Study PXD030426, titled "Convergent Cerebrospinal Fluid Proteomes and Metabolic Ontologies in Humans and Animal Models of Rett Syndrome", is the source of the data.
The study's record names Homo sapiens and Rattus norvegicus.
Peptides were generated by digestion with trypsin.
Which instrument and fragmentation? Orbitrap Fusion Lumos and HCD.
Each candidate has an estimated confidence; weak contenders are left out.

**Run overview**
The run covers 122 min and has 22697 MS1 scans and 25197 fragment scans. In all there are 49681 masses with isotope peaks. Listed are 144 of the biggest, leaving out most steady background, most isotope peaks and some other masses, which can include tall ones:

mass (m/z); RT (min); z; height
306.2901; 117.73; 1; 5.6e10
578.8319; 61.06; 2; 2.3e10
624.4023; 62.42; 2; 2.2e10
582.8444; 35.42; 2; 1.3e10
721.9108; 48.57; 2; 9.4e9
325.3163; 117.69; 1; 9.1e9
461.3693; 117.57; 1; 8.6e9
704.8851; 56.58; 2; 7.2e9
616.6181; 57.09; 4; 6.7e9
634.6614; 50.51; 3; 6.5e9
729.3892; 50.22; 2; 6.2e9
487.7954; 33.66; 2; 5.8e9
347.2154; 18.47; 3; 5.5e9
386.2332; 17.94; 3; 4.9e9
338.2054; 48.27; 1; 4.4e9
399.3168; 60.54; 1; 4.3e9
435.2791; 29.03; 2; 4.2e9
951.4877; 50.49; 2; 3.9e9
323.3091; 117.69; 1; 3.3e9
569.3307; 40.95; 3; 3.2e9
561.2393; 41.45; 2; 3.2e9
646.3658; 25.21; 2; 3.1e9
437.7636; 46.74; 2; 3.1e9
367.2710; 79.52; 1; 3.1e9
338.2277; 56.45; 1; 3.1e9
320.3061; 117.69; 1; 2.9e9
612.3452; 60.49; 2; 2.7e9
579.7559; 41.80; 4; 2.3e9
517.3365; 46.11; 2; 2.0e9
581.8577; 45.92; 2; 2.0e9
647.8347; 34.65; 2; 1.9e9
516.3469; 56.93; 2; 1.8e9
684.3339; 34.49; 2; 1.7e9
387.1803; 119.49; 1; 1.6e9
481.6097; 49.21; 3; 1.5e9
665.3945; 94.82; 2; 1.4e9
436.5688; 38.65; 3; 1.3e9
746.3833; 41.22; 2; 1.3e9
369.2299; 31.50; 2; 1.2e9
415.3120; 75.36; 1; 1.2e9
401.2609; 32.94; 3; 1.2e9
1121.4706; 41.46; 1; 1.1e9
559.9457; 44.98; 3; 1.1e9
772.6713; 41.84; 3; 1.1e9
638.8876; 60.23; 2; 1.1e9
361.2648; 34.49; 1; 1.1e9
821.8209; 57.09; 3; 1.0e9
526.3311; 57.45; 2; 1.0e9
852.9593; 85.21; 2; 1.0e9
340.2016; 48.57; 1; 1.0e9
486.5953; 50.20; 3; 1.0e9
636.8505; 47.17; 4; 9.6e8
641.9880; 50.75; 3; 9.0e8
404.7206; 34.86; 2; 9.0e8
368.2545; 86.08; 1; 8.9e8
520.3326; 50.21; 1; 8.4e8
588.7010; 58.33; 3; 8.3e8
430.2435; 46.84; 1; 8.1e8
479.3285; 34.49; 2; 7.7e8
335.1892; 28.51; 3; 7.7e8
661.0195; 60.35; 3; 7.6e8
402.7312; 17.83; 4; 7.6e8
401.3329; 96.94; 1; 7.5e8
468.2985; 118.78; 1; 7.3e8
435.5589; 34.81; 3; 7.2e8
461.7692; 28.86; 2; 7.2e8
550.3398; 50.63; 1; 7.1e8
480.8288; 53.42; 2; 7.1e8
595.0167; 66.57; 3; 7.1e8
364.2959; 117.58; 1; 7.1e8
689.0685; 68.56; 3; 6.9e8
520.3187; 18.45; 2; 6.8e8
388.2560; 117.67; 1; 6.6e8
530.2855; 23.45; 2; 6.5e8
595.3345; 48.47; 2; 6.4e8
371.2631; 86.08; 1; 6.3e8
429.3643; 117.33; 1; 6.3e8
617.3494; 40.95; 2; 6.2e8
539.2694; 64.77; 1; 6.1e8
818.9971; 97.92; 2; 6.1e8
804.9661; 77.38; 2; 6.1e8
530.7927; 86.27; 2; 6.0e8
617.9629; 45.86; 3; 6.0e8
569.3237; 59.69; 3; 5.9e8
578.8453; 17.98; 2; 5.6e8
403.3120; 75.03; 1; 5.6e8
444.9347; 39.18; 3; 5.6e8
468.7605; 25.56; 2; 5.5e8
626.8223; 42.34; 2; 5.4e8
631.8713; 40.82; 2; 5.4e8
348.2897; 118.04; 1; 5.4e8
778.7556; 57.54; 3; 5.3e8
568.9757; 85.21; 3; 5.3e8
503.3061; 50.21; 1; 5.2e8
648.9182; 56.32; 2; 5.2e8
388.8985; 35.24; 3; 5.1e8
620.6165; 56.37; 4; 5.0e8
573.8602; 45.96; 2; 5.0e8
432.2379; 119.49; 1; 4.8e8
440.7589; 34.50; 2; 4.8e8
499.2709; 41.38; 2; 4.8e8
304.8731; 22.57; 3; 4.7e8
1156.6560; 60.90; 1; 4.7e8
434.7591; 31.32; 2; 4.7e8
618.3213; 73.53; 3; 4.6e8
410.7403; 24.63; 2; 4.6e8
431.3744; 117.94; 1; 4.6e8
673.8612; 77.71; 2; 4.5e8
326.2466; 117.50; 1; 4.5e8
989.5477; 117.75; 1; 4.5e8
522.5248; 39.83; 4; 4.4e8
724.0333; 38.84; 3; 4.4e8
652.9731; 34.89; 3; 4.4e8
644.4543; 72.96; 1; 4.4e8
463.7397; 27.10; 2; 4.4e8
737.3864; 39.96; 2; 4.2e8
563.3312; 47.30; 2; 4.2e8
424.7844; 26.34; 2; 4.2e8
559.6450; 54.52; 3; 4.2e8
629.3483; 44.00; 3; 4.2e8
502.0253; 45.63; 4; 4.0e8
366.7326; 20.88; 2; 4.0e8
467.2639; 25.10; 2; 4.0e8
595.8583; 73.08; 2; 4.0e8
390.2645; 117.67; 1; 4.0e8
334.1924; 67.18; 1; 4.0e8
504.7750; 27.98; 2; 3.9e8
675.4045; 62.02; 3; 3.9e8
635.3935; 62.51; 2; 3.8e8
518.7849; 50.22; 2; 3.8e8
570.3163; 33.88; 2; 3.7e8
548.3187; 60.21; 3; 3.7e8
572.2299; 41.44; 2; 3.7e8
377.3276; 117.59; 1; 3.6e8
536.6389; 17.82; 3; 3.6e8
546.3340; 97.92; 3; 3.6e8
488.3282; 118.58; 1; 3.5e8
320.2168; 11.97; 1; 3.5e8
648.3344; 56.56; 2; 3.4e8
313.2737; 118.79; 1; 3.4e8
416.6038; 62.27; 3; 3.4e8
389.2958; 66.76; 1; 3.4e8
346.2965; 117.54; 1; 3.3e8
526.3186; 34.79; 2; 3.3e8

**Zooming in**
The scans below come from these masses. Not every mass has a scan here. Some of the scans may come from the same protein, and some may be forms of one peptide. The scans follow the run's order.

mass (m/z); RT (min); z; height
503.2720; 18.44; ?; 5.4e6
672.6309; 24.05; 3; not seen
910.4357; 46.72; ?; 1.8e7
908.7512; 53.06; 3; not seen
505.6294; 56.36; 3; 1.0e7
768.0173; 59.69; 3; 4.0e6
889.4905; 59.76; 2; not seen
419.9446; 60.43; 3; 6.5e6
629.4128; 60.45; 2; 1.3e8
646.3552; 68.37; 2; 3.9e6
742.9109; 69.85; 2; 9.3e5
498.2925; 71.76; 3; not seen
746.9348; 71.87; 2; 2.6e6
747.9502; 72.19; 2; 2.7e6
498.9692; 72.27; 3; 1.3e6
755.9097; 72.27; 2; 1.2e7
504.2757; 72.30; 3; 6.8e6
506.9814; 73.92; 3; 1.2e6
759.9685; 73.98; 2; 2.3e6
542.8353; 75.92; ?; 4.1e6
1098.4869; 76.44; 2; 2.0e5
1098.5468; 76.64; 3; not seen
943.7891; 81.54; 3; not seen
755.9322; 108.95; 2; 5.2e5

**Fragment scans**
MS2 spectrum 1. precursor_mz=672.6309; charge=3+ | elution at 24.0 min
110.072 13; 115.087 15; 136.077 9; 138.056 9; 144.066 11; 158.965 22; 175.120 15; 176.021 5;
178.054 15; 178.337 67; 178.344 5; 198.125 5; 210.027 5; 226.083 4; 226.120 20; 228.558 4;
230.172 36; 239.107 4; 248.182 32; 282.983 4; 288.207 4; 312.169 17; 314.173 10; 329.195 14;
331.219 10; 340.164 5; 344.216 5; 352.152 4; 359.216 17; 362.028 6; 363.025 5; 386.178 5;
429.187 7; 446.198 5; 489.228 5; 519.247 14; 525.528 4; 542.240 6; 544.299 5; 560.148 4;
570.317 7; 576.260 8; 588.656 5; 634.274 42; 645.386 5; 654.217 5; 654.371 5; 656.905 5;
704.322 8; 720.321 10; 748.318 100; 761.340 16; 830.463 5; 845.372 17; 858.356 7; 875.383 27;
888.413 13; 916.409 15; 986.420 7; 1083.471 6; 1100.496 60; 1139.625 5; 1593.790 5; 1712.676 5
Peptide call: [TMT6plex]-EC[Carbamidomethyl]DNPAPQNGGASC[Carbamidomethyl]PGR
Probability: 99%
Source protein: Complement component C8 alpha chain (C8A, P07357, Homo sapiens)
Annotated peaks:
175.120 → y1
329.195 → y3
489.228 → y4
576.260 → y5
704.322 → y7
761.340 → y8
875.383 → y9
1100.496 → y11
359.216 → b1
519.247 → b2
634.274 → b3
748.318 → b4
845.372 → b5
916.409 → b6
312.169 → y3-NH3
858.356 → y9-NH3
429.187 → y9-H2O++
986.420 → y10-NH3
1083.471 → y11-NH3
542.240 → y11-NH3++
331.219 → a1
720.321 → a4
888.413 → a6
198.125 → internal PQ-CO
226.120 → internal PQ
340.164 → internal PQN
230.172 → whole tag

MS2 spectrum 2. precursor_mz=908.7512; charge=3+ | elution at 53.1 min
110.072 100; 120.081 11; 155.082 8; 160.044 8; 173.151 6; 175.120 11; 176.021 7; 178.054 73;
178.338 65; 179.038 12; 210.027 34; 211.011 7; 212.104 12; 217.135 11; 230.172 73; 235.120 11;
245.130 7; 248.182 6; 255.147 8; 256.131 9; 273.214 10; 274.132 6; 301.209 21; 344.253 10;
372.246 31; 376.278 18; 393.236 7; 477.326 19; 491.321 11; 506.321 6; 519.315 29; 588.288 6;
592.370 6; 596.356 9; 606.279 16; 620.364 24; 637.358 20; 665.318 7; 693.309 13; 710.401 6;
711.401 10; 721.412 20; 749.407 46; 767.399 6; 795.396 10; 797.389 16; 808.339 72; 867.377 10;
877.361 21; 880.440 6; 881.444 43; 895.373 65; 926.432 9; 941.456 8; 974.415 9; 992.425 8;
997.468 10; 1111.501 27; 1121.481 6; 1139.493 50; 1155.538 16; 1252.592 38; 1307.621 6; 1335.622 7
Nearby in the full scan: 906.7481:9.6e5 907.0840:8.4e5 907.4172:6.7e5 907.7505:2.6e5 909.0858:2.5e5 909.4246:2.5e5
Peptide call: [TMT6plex]-SC[Carbamidomethyl]ESN[Deamidated]SPFPVHPGTAEC[Carbamidomethyl]C[Carbamidomethyl]TK[TMT6plex]
Probability: 99%
Source protein: Vitamin D-binding protein (GC, P02774, Homo sapiens)
Annotated peaks:
376.278 → y1
477.326 → y2
637.358 → y3
797.389 → y4
926.432 → y5
997.468 → y6
1155.538 → y8
1252.592 → y9
606.279 → b3
693.309 → b4
808.339 → b5
895.373 → b6
992.425 → b7
1139.493 → b8
1335.622 → b10
877.361 → b6-H2O
974.415 → b7-H2O
1121.481 → b8-H2O
665.318 → a4
867.377 → a6
1111.501 → a8
1307.621 → a10
155.082 → internal PG
217.135 → internal PF-CO
235.120 → internal HP
245.130 → internal PF
256.131 → internal PGT
110.072 → imm(H)
120.081 → imm(F)
230.172 → whole tag

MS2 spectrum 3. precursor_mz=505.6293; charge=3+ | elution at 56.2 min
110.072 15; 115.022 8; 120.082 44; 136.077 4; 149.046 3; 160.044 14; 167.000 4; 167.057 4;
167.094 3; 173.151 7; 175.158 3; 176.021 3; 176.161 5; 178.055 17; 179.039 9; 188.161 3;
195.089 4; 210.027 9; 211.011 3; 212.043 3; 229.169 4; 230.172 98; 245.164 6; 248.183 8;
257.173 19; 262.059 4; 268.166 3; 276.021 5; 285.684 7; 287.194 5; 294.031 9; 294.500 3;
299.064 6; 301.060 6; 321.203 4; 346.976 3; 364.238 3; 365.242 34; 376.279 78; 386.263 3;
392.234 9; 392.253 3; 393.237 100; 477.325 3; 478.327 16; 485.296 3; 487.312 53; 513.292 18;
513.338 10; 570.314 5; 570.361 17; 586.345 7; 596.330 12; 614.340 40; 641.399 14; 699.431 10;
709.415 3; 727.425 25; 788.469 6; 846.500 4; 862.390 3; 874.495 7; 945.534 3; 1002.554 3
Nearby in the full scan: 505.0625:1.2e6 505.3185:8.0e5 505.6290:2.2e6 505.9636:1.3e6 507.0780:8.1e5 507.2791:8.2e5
Peptide call: [TMT6plex]-GPETLFAGHK[TMT6plex]
Probability: 99%
Source protein: Neurexin-2 (NRXN2, Q9P2S2, Homo sapiens)
Annotated peaks:
376.279 → y1
513.338 → y2
257.173 → y2++
570.361 → y3
285.684 → y3++
641.399 → y4
321.203 → y4++
788.469 → y5
287.194 → b1
513.292 → b3
614.340 → b4
727.425 → b5
874.495 → b6
945.534 → b7
1002.554 → b8
570.314 → b9++
596.330 → b4-H2O
709.415 → b5-H2O
485.296 → a3
586.345 → a4
699.431 → a5
846.500 → a6
110.072 → imm(H)
120.082 → imm(F)
230.172 → whole tag

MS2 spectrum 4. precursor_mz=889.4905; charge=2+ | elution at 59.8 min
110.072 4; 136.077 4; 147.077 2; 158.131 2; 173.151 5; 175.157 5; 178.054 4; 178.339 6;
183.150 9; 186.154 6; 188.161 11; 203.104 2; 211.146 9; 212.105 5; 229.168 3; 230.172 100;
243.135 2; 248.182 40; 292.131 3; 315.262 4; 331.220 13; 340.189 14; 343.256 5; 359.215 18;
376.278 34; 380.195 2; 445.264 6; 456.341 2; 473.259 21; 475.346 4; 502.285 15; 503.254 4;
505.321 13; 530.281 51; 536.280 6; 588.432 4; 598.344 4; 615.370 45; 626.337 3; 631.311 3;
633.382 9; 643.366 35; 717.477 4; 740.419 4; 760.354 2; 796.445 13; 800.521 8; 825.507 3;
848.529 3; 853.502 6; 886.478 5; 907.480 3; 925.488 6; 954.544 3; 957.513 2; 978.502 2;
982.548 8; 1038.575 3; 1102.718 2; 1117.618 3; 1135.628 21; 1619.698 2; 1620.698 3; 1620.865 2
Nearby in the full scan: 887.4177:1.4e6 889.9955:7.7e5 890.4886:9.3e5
Peptide call: [TMT6plex]-ENGLPLEYQEK[TMT6plex]
Probability: 99%
Source protein: Gamma-glutamylcyclotransferase (GGCT, O75223, Homo sapiens)
Annotated peaks:
376.278 → y1
505.321 → y2
633.382 → y3
796.445 → y4
925.488 → y5
1038.575 → y6
1135.628 → y7
359.215 → b1
473.259 → b2
530.281 → b3
643.366 → b4
740.419 → b5
853.502 → b6
982.548 → b7
615.370 → y3-H2O
907.480 → y5-H2O
1117.618 → y7-H2O
626.337 → b4-NH3
331.220 → a1
445.264 → a2
502.285 → a3
825.507 → a6
183.150 → internal LP-CO
211.146 → internal LP
243.135 → internal LE
292.131 → internal YQ
340.189 → internal PLE
503.254 → internal PLEY
631.311 → internal PLEYQ
760.354 → internal PLEYQE
136.077 → imm(Y)
230.172 → whole tag

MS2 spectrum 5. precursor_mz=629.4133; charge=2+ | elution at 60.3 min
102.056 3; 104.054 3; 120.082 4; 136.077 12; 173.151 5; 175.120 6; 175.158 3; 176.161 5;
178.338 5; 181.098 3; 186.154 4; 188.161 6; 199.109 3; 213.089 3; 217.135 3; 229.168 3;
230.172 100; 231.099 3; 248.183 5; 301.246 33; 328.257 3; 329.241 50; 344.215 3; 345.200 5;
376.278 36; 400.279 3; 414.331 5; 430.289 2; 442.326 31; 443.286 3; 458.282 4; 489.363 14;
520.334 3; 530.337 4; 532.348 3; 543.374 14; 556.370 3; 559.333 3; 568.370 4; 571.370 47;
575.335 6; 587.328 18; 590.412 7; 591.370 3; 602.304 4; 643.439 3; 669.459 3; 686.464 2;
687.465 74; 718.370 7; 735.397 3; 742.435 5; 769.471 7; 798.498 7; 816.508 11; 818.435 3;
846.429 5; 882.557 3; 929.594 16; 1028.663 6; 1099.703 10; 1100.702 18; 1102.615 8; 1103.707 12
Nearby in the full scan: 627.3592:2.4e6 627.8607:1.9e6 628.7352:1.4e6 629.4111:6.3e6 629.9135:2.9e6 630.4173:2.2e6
Peptide call: [TMT6plex]-VLEPTLK[TMT6plex]
Probability: 99%
Source protein: Vitamin D-binding protein (GC, P02774, Homo sapiens)
Annotated peaks:
376.278 → y1
489.363 → y2
590.412 → y3
687.465 → y4
816.508 → y5
929.594 → y6
329.241 → b1
442.326 → b2
571.370 → b3
769.471 → b5
882.557 → b6
669.459 → y4-H2O
798.498 → y5-H2O
301.246 → a1
414.331 → a2
543.374 → a3
181.098 → internal PT-H2O
199.109 → internal PT
102.056 → imm(E)
230.172 → whole tag

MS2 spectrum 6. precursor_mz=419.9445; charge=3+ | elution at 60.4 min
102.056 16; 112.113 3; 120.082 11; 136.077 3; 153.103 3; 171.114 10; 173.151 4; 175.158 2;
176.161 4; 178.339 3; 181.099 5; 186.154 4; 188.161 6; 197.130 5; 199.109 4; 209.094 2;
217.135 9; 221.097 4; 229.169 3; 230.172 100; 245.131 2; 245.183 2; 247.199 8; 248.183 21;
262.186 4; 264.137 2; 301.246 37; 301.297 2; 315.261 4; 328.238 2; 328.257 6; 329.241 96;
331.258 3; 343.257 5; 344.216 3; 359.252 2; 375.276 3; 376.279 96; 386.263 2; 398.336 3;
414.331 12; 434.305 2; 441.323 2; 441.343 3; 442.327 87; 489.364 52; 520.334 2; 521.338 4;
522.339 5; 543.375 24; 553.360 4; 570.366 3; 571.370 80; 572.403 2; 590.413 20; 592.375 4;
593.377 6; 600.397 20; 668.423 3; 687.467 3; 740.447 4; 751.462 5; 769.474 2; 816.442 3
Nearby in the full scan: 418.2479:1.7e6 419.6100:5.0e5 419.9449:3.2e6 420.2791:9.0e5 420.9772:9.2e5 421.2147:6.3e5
The same neutral mass as scan 5, at another charge and at about the same time. Shared peaks include that scan's b1, b2, b3, b5, y1, y2, y3 and y4.
Peptide call: [TMT6plex]-VLEPTLK[TMT6plex]
Probability: 99%
Source protein: Vitamin D-binding protein (GC, P02774, Homo sapiens)
Annotated peaks:
376.279 → y1
489.364 → y2
245.183 → y2++
590.413 → y3
687.467 → y4
329.241 → b1
442.327 → b2
571.370 → b3
668.423 → b4
769.474 → b5
359.252 → y1-NH3
572.403 → y3-H2O
553.360 → b3-H2O
751.462 → b5-H2O
301.246 → a1
414.331 → a2
543.375 → a3
171.114 → internal PT-CO
181.099 → internal PT-H2O
199.109 → internal PT
102.056 → imm(E)
230.172 → whole tag

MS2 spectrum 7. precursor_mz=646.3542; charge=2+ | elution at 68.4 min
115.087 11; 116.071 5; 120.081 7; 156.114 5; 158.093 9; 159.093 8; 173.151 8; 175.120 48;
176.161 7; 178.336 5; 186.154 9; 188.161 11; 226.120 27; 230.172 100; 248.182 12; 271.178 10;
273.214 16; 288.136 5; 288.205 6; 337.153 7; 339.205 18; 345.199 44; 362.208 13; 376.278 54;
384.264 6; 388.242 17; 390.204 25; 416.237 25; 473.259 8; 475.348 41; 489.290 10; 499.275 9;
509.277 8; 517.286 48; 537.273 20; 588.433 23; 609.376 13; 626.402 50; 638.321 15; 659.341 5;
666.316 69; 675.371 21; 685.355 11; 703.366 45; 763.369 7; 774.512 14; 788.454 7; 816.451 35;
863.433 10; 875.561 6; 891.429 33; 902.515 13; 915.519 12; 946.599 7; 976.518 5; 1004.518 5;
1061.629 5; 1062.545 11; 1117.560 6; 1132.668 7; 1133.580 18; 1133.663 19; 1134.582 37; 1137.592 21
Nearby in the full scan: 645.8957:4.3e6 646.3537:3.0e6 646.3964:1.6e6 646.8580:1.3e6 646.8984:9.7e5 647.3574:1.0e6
Peptide call: [TMT6plex]-C[Carbamidomethyl]FEPQLLR
Probability: 99%
Source protein: Coagulation factor XII (F12, P00748, Homo sapiens)
Annotated peaks:
175.120 → y1
288.205 → y2
626.402 → y5
902.515 → y7
390.204 → b1
537.273 → b2
666.316 → b3
763.369 → b4
891.429 → b5
1004.518 → b6
158.093 → y1-NH3
271.178 → y2-NH3
384.264 → y3-NH3
609.376 → y5-NH3
362.208 → a1
509.277 → a2
638.321 → a3
863.433 → a5
976.518 → a6
339.205 → internal PQL
120.081 → imm(F)
230.172 → whole tag

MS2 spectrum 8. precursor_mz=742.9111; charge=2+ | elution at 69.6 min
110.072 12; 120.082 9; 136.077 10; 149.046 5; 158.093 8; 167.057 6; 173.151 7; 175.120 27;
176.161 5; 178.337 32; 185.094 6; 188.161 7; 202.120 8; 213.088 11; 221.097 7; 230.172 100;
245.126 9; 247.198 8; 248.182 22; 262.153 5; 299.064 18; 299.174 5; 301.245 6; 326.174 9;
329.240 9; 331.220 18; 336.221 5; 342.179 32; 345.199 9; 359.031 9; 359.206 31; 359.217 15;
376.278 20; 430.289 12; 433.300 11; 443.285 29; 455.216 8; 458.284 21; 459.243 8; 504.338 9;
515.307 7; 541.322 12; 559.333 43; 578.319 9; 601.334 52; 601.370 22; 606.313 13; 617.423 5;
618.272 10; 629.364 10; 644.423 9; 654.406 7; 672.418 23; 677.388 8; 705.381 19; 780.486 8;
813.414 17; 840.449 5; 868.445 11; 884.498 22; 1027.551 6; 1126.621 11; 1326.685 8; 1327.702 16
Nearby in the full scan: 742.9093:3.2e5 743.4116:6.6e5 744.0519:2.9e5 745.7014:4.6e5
Peptide call: [TMT6plex]-EVTIPDLEPSR
Probability: 99%
Source protein: Tenascin-X (TNXB, P22105, Homo sapiens)
Annotated peaks:
175.120 → y1
262.153 → y2
359.206 → y3
601.334 → y5
813.414 → y7
1027.551 → y9
359.217 → b1
458.284 → b2
559.333 → b3
672.418 → b4
884.498 → b6
1126.621 → b8
158.093 → y1-NH3
245.126 → y2-NH3
342.179 → y3-NH3
541.322 → b3-H2O
654.406 → b4-H2O
331.220 → a1
430.289 → a2
644.423 → a4
326.174 → internal IPD
455.216 → internal PDLE
230.172 → whole tag

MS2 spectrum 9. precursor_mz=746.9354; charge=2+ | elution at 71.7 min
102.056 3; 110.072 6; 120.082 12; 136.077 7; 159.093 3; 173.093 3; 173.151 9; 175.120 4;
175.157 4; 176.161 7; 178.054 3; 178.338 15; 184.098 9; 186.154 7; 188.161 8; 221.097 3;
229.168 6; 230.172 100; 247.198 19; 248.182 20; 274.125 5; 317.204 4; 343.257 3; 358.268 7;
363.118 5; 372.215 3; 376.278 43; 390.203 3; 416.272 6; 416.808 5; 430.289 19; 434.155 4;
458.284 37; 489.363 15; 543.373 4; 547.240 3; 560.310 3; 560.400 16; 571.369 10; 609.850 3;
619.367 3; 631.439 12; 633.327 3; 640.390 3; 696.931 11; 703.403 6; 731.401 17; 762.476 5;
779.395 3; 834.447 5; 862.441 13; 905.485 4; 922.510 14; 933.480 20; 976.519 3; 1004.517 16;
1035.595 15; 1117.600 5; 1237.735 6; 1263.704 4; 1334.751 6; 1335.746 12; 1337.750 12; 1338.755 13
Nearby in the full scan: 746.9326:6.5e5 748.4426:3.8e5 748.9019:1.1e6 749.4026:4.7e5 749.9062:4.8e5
Peptide call: [TMT6plex]-K[Succinyl]LC[Carbamidomethyl]MAALK[TMT6plex]
Probability: 90%
Source protein: Vitamin D-binding protein (GC, P02774, Homo sapiens)
Annotated peaks:
376.278 → y1
489.363 → y2
560.400 → y3
631.439 → y4
762.476 → y5
922.510 → y6
1035.595 → y7
458.284 → b1
571.369 → b2
731.401 → b3
862.441 → b4
933.480 → b5
1004.517 → b6
1117.600 → b7
358.268 → y1-H2O
905.485 → y6-NH3
430.289 → a1
543.373 → a2
703.403 → a3
834.447 → a4
976.519 → a6
274.125 → internal LC[Carbamidomethyl]
363.118 → internal C[Carbamidomethyl]MA
434.155 → internal C[Carbamidomethyl]MAA
230.172 → whole tag

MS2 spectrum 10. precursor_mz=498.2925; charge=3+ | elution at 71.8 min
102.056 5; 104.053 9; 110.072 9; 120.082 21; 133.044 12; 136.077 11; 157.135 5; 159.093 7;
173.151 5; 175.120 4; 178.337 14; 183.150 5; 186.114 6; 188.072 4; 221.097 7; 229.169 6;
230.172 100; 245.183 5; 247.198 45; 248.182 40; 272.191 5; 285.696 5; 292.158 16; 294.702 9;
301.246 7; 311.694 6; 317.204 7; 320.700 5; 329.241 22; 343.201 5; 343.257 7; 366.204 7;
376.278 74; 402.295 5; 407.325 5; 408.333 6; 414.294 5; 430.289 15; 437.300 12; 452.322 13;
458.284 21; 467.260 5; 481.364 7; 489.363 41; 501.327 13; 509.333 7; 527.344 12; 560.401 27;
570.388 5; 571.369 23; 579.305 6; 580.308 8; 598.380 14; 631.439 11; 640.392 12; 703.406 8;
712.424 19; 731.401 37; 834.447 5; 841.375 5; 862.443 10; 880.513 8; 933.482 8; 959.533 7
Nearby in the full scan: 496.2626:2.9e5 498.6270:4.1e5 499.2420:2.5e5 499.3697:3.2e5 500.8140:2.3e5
The same neutral mass as scan 9, in a different charge state and at about the same time. Recurring here: scan 9's b2, b3, b4, b5, y1, y2, y3 and y4.
Peptide call: [TMT6plex]-K[Succinyl]LC[Carbamidomethyl]MAALK[TMT6plex]
Probability: 90%
Source protein: Vitamin D-binding protein (GC, P02774, Homo sapiens)
Annotated peaks:
376.278 → y1
489.363 → y2
245.183 → y2++
560.401 → y3
631.439 → y4
458.284 → b1
571.369 → b2
731.401 → b3
366.204 → b3++
862.443 → b4
933.482 → b5
272.191 → y3-NH3++
430.289 → a1
703.406 → a3
834.447 → a4
104.053 → imm(M)
133.044 → imm(C(cam))
230.172 → whole tag

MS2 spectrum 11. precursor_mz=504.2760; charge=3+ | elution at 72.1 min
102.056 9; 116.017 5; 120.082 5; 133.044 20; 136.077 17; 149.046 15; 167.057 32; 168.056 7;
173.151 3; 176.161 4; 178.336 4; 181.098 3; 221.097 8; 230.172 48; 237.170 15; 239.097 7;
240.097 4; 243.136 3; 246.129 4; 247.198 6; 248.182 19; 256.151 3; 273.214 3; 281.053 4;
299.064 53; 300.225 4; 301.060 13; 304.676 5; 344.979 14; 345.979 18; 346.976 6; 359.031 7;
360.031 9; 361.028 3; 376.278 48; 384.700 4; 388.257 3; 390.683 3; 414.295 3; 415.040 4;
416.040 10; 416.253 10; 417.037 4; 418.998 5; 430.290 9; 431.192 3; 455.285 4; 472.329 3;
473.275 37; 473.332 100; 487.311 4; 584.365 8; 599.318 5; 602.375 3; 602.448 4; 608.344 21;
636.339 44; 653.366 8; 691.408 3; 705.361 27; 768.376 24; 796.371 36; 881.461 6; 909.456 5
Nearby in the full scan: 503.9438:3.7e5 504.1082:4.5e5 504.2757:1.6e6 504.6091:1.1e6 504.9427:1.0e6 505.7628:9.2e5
Peptide call: [TMT6plex]-WGYC[Carbamidomethyl]LEPK[TMT6plex]
Probability: 99%
Source protein: Coagulation factor XII (F12, P00748, Homo sapiens)
Annotated peaks:
376.278 → y1
473.332 → y2
237.170 → y2++
602.375 → y3
416.253 → b1
473.275 → b2
636.339 → b3
796.371 → b4
909.456 → b5
584.365 → y3-H2O
388.257 → a1
608.344 → a3
768.376 → a4
881.461 → a5
243.136 → internal LE
102.056 → imm(E)
133.044 → imm(C(cam))
136.077 → imm(Y)
230.172 → whole tag

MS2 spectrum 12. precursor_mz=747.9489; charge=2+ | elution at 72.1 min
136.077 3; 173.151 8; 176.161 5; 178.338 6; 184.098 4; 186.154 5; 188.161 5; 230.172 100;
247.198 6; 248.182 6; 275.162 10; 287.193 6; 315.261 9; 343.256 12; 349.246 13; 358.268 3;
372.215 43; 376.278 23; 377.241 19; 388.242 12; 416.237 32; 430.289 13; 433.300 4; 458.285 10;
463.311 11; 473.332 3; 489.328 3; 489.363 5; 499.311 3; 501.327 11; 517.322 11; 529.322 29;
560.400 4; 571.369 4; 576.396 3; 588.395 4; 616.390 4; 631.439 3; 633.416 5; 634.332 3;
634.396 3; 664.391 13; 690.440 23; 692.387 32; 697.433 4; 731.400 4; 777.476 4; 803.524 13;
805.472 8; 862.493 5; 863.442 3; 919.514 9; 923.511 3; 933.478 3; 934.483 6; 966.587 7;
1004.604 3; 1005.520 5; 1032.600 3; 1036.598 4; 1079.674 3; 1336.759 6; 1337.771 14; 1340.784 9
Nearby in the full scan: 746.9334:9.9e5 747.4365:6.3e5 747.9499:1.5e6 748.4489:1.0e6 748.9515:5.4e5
Peptide call: [TMT6plex]-GELYIGGLSK[TMT6plex]
Probability: 99%
Source protein: Neurexin-2 (NRXN2, Q9P2S2, Homo sapiens)
Annotated peaks:
376.278 → y1
463.311 → y2
576.396 → y3
633.416 → y4
690.440 → y5
803.524 → y6
966.587 → y7
1079.674 → y8
287.193 → b1
416.237 → b2
529.322 → b3
692.387 → b4
805.472 → b5
862.493 → b6
919.514 → b7
1032.600 → b8
358.268 → y1-H2O
616.390 → y4-NH3
388.242 → a2
501.327 → a3
664.391 → a4
777.476 → a5
1004.604 → a8
136.077 → imm(Y)
230.172 → whole tag

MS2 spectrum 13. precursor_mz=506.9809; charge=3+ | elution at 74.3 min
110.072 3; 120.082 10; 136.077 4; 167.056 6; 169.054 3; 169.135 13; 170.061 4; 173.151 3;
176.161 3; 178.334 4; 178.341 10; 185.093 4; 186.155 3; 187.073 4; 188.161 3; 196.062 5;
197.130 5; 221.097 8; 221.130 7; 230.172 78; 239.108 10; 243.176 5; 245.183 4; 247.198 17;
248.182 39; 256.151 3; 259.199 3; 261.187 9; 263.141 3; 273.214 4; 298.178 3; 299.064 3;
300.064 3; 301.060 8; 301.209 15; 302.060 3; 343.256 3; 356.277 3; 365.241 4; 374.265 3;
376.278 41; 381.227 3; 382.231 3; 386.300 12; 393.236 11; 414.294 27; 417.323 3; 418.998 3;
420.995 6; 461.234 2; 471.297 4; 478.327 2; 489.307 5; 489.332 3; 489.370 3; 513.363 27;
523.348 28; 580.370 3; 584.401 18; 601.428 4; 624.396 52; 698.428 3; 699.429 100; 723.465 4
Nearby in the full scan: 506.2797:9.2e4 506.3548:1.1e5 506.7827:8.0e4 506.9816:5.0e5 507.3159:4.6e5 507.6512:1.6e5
Peptide call: [TMT6plex]-AIVADPVTFK[TMT6plex]
Probability: 99%
Source protein: Neurexin-2 (NRXN2, Q9P2S2, Homo sapiens)
Annotated peaks:
376.278 → y1
523.348 → y2
624.396 → y3
723.465 → y4
301.209 → b1
414.294 → b2
513.363 → b3
584.401 → b4
699.429 → b5
273.214 → a1
386.300 → a2
169.135 → internal PV-CO
187.073 → internal AD
197.130 → internal PV
298.178 → internal PVT
120.082 → imm(F)
230.172 → whole tag

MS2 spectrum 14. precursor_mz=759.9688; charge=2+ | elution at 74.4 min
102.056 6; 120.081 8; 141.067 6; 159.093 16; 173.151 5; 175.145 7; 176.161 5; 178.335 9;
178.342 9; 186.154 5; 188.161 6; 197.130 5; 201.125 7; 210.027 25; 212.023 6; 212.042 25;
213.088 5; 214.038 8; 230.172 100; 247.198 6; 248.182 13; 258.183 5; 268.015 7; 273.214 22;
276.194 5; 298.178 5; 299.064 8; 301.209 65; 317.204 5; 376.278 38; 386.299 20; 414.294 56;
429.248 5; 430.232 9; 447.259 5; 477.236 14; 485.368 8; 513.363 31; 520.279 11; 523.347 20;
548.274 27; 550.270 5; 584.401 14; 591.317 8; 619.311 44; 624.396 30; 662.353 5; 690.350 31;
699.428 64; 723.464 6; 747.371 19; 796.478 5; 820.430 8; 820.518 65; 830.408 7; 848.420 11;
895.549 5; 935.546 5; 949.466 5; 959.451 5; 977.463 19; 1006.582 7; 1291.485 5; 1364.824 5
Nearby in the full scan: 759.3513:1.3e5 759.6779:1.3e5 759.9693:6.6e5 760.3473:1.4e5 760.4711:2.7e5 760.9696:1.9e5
The same neutral mass as scan 13, in a different charge state and at about the same time. The peaks in common include scan 13's b2, b3, b4, b5, y1, y2, y3 and y4.
Peptide call: [TMT6plex]-AIVADPVTFK[TMT6plex]
Probability: 99%
Source protein: Neurexin-2 (NRXN2, Q9P2S2, Homo sapiens)
Annotated peaks:
376.278 → y1
523.347 → y2
624.396 → y3
723.464 → y4
820.518 → y5
935.546 → y6
1006.582 → y7
301.209 → b1
414.294 → b2
513.363 → b3
584.401 → b4
699.428 → b5
796.478 → b6
895.549 → b7
273.214 → a1
386.299 → a2
485.368 → a3
197.130 → internal PV
201.125 → internal VT
213.088 → internal DP
298.178 → internal PVT
120.081 → imm(F)
230.172 → whole tag

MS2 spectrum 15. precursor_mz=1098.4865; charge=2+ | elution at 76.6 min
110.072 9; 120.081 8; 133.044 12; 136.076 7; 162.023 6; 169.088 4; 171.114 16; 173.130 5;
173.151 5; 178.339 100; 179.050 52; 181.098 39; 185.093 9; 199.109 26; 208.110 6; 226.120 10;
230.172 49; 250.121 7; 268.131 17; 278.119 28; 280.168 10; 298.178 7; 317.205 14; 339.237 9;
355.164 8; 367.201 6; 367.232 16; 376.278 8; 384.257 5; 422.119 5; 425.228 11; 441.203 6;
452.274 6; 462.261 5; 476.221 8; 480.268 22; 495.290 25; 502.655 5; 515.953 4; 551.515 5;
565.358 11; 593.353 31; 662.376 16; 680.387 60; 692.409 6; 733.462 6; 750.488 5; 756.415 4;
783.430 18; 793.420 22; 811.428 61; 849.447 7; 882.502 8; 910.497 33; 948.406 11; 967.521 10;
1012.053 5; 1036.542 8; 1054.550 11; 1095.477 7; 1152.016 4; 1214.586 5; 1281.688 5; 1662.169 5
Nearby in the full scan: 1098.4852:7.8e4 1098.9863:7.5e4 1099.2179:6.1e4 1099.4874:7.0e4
Peptide call: [TMT6plex]-SYLSMVGSC[Carbamidomethyl]C[Carbamidomethyl]TSASPTVC[Carbamidomethyl]
Probability: 99%
Source protein: Vitamin D-binding protein (GC, P02774, Homo sapiens)
Annotated peaks:
179.050 → y1
278.119 → y2
476.221 → y4
317.205 → b1
480.268 → b2
593.353 → b3
680.387 → b4
811.428 → b5
910.497 → b6
967.521 → b7
1054.550 → b8
1214.586 → b9
462.261 → b2-H2O
662.376 → b4-H2O
793.420 → b5-H2O
1036.542 → b8-H2O
452.274 → a2
565.358 → a3
783.430 → a5
882.502 → a6
171.114 → internal PT-CO
181.098 → internal PT-H2O
185.093 → internal SP
199.109 → internal PT
280.168 → internal PTV-H2O
298.178 → internal PTV
422.119 → internal C[Carbamidomethyl]C[Carbamidomethyl]T
133.044 → imm(C(cam))
136.076 → imm(Y)
230.172 → whole tag

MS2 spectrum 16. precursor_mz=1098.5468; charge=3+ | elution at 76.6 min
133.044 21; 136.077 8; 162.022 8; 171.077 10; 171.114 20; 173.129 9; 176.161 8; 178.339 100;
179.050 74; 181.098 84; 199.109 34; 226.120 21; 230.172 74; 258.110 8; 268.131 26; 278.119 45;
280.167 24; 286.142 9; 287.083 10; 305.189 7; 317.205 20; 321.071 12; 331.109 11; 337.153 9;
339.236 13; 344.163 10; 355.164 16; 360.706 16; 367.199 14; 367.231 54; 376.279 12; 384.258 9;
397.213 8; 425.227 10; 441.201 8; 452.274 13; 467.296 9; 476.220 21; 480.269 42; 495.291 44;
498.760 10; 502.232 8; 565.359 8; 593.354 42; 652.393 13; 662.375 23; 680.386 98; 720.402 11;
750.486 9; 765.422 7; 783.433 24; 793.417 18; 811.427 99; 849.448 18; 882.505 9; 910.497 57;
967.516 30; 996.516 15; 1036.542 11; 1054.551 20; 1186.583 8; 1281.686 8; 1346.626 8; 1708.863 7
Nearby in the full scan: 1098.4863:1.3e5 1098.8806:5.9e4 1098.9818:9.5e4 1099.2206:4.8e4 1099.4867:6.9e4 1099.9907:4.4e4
Peptide call: [TMT6plex]-HQPQEFPTYVEPTNDEIC[Carbamidomethyl]EAFRK[TMT6plex]
Probability: 90%
Source protein: Vitamin D-binding protein (GC, P02774, Homo sapiens)
Annotated peaks:
376.279 → y1
750.486 → y4
1281.686 → y8
1708.863 → y12
367.231 → b1
495.291 → b2
720.402 → b4
360.706 → b4++
849.448 → b5
425.227 → b5++
996.516 → b6
498.760 → b6++
339.236 → a1
467.296 → a2
133.044 → imm(C(cam))
136.077 → imm(Y)
230.172 → whole tag

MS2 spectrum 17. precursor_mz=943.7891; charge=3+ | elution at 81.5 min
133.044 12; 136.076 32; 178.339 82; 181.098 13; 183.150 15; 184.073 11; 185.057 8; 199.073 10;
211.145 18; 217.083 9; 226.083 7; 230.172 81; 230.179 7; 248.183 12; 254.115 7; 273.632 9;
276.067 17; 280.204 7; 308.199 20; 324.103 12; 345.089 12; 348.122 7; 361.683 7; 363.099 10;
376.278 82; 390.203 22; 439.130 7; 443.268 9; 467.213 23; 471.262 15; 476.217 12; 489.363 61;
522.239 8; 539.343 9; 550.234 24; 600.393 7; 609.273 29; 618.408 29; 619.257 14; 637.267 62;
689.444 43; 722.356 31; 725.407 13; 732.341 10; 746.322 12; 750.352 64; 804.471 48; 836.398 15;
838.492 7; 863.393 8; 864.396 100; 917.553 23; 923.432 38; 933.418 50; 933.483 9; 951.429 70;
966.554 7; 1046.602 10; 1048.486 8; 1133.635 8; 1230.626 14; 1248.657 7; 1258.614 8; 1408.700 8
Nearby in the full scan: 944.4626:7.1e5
Peptide call: [TMT6plex]-C[Carbamidomethyl]C[Carbamidomethyl]SINSPPLYC[Carbamidomethyl]DSEIDAELK[TMT6plex]
Probability: 99%
Source protein: Vitamin D-binding protein (GC, P02774, Homo sapiens)
Annotated peaks:
376.278 → y1
489.363 → y2
618.408 → y3
689.444 → y4
804.471 → y5
917.553 → y6
1046.602 → y7
1133.635 → y8
1248.657 → y9
1408.700 → y10
390.203 → b1
550.234 → b2
637.267 → b3
750.352 → b4
864.396 → b5
951.429 → b6
1048.486 → b7
1258.614 → b9
600.393 → y3-H2O
619.257 → b3-H2O
732.341 → b4-H2O
933.418 → b6-H2O
522.239 → a2
609.273 → a3
722.356 → a4
836.398 → a5
923.432 → a6
1230.626 → a9
183.150 → internal PL-CO
199.073 → internal SE-H2O
211.145 → internal PL
217.083 → internal SE
276.067 → internal C[Carbamidomethyl]D
308.199 → internal PPL
324.103 → internal YC[Carbamidomethyl]
345.089 → internal C[Carbamidomethyl]DS-H2O
363.099 → internal C[Carbamidomethyl]DS
439.130 → internal YC[Carbamidomethyl]D
471.262 → internal PPLY
746.322 → internal PPLYC[Carbamidomethyl]D
133.044 → imm(C(cam))
136.076 → imm(Y)
230.172 → whole tag

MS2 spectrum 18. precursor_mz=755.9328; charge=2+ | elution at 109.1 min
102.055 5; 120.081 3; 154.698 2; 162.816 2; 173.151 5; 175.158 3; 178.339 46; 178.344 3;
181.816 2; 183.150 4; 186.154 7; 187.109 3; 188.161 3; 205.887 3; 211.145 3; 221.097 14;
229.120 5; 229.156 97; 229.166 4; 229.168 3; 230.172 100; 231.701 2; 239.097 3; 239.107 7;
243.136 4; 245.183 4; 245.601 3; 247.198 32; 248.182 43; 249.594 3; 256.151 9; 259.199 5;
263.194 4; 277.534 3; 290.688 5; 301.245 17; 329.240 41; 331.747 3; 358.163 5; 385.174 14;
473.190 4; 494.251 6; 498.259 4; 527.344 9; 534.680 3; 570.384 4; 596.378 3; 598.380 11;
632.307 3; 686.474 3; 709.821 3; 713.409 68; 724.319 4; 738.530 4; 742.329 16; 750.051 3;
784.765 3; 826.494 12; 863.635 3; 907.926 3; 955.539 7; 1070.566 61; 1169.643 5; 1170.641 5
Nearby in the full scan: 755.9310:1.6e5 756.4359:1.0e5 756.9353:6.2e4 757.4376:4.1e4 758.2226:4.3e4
Peptide call: [TMT6plex]-VPTADLEDVLPL
Probability: 99%
Source protein: Vitamin D-binding protein (GC, P02774, Homo sapiens)
Annotated peaks:
229.156 → y2
329.240 → b1
527.344 → b3
598.380 → b4
713.409 → b5
826.494 → b6
955.539 → b7
1070.566 → b8
1169.643 → b9
211.145 → y2-H2O
301.245 → a1
570.384 → a4
229.120 → internal DL
243.136 → internal LE
358.163 → internal DLE
385.174 → internal PTAD
473.190 → internal DLED
498.259 → internal PTADL
102.055 → imm(E)
230.172 → whole tag
1170.641 → b9 isotope

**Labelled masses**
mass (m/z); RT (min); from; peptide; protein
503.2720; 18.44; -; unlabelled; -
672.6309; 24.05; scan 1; [TMT6plex]-EC[Carbamidomethyl]DNPAPQNGGASC[Carbamidomethyl]PGR; C8A
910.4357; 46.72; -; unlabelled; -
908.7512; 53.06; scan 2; [TMT6plex]-SC[Carbamidomethyl]ESN[Deamidated]SPFPVHPGTAEC[Carbamidomethyl]C[Carbamidomethyl]TK[TMT6plex]; GC
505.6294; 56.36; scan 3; [TMT6plex]-GPETLFAGHK[TMT6plex]; NRXN2
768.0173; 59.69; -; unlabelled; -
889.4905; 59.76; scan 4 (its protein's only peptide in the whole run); [TMT6plex]-ENGLPLEYQEK[TMT6plex]; GGCT (rests on one peptide)
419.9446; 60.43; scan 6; [TMT6plex]-VLEPTLK[TMT6plex]; GC
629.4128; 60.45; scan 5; [TMT6plex]-VLEPTLK[TMT6plex]; GC
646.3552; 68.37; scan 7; [TMT6plex]-C[Carbamidomethyl]FEPQLLR; F12
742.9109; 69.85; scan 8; [TMT6plex]-EVTIPDLEPSR; TNXB
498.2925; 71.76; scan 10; [TMT6plex]-K[Succinyl]LC[Carbamidomethyl]MAALK[TMT6plex]; GC
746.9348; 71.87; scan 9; [TMT6plex]-K[Succinyl]LC[Carbamidomethyl]MAALK[TMT6plex]; GC
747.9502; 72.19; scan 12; [TMT6plex]-GELYIGGLSK[TMT6plex]; NRXN2
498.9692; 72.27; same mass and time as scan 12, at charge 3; [TMT6plex]-GELYIGGLSK[TMT6plex]; NRXN2
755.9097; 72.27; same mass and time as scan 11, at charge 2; [TMT6plex]-WGYC[Carbamidomethyl]LEPK[TMT6plex]; F12
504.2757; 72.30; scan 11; [TMT6plex]-WGYC[Carbamidomethyl]LEPK[TMT6plex]; F12
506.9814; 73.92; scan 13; [TMT6plex]-AIVADPVTFK[TMT6plex]; NRXN2
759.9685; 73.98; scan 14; [TMT6plex]-AIVADPVTFK[TMT6plex]; NRXN2
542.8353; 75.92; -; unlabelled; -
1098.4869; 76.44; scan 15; [TMT6plex]-SYLSMVGSC[Carbamidomethyl]C[Carbamidomethyl]TSASPTVC[Carbamidomethyl]; GC
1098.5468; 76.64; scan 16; [TMT6plex]-HQPQEFPTYVEPTNDEIC[Carbamidomethyl]EAFRK[TMT6plex]; GC
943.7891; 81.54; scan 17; [TMT6plex]-C[Carbamidomethyl]C[Carbamidomethyl]SINSPPLYC[Carbamidomethyl]DSEIDAELK[TMT6plex]; GC
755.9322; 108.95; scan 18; [TMT6plex]-VPTADLEDVLPL; GC

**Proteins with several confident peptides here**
- Scans 2, 5, 6, 9, 10, 15, 16, 17 and 18: 7 peptides of Vitamin D-binding protein (GC, P02774, Homo sapiens). These scans cover residues 95-114, 120-150, 181-198, 243-254, 364-370 and 452-471 of its 474 residues.
- Scans 3, 12, 13 and 14: 3 peptides of Neurexin-2 (NRXN2, Q9P2S2, Homo sapiens). These scans cover residues 808-817, 914-923 and 1037-1046 of its 1712 residues.
- Scans 7 and 11: 2 peptides of Coagulation factor XII (F12, P00748, Homo sapiens). These scans cover residues 85-92 and 135-142 of its 615 residues.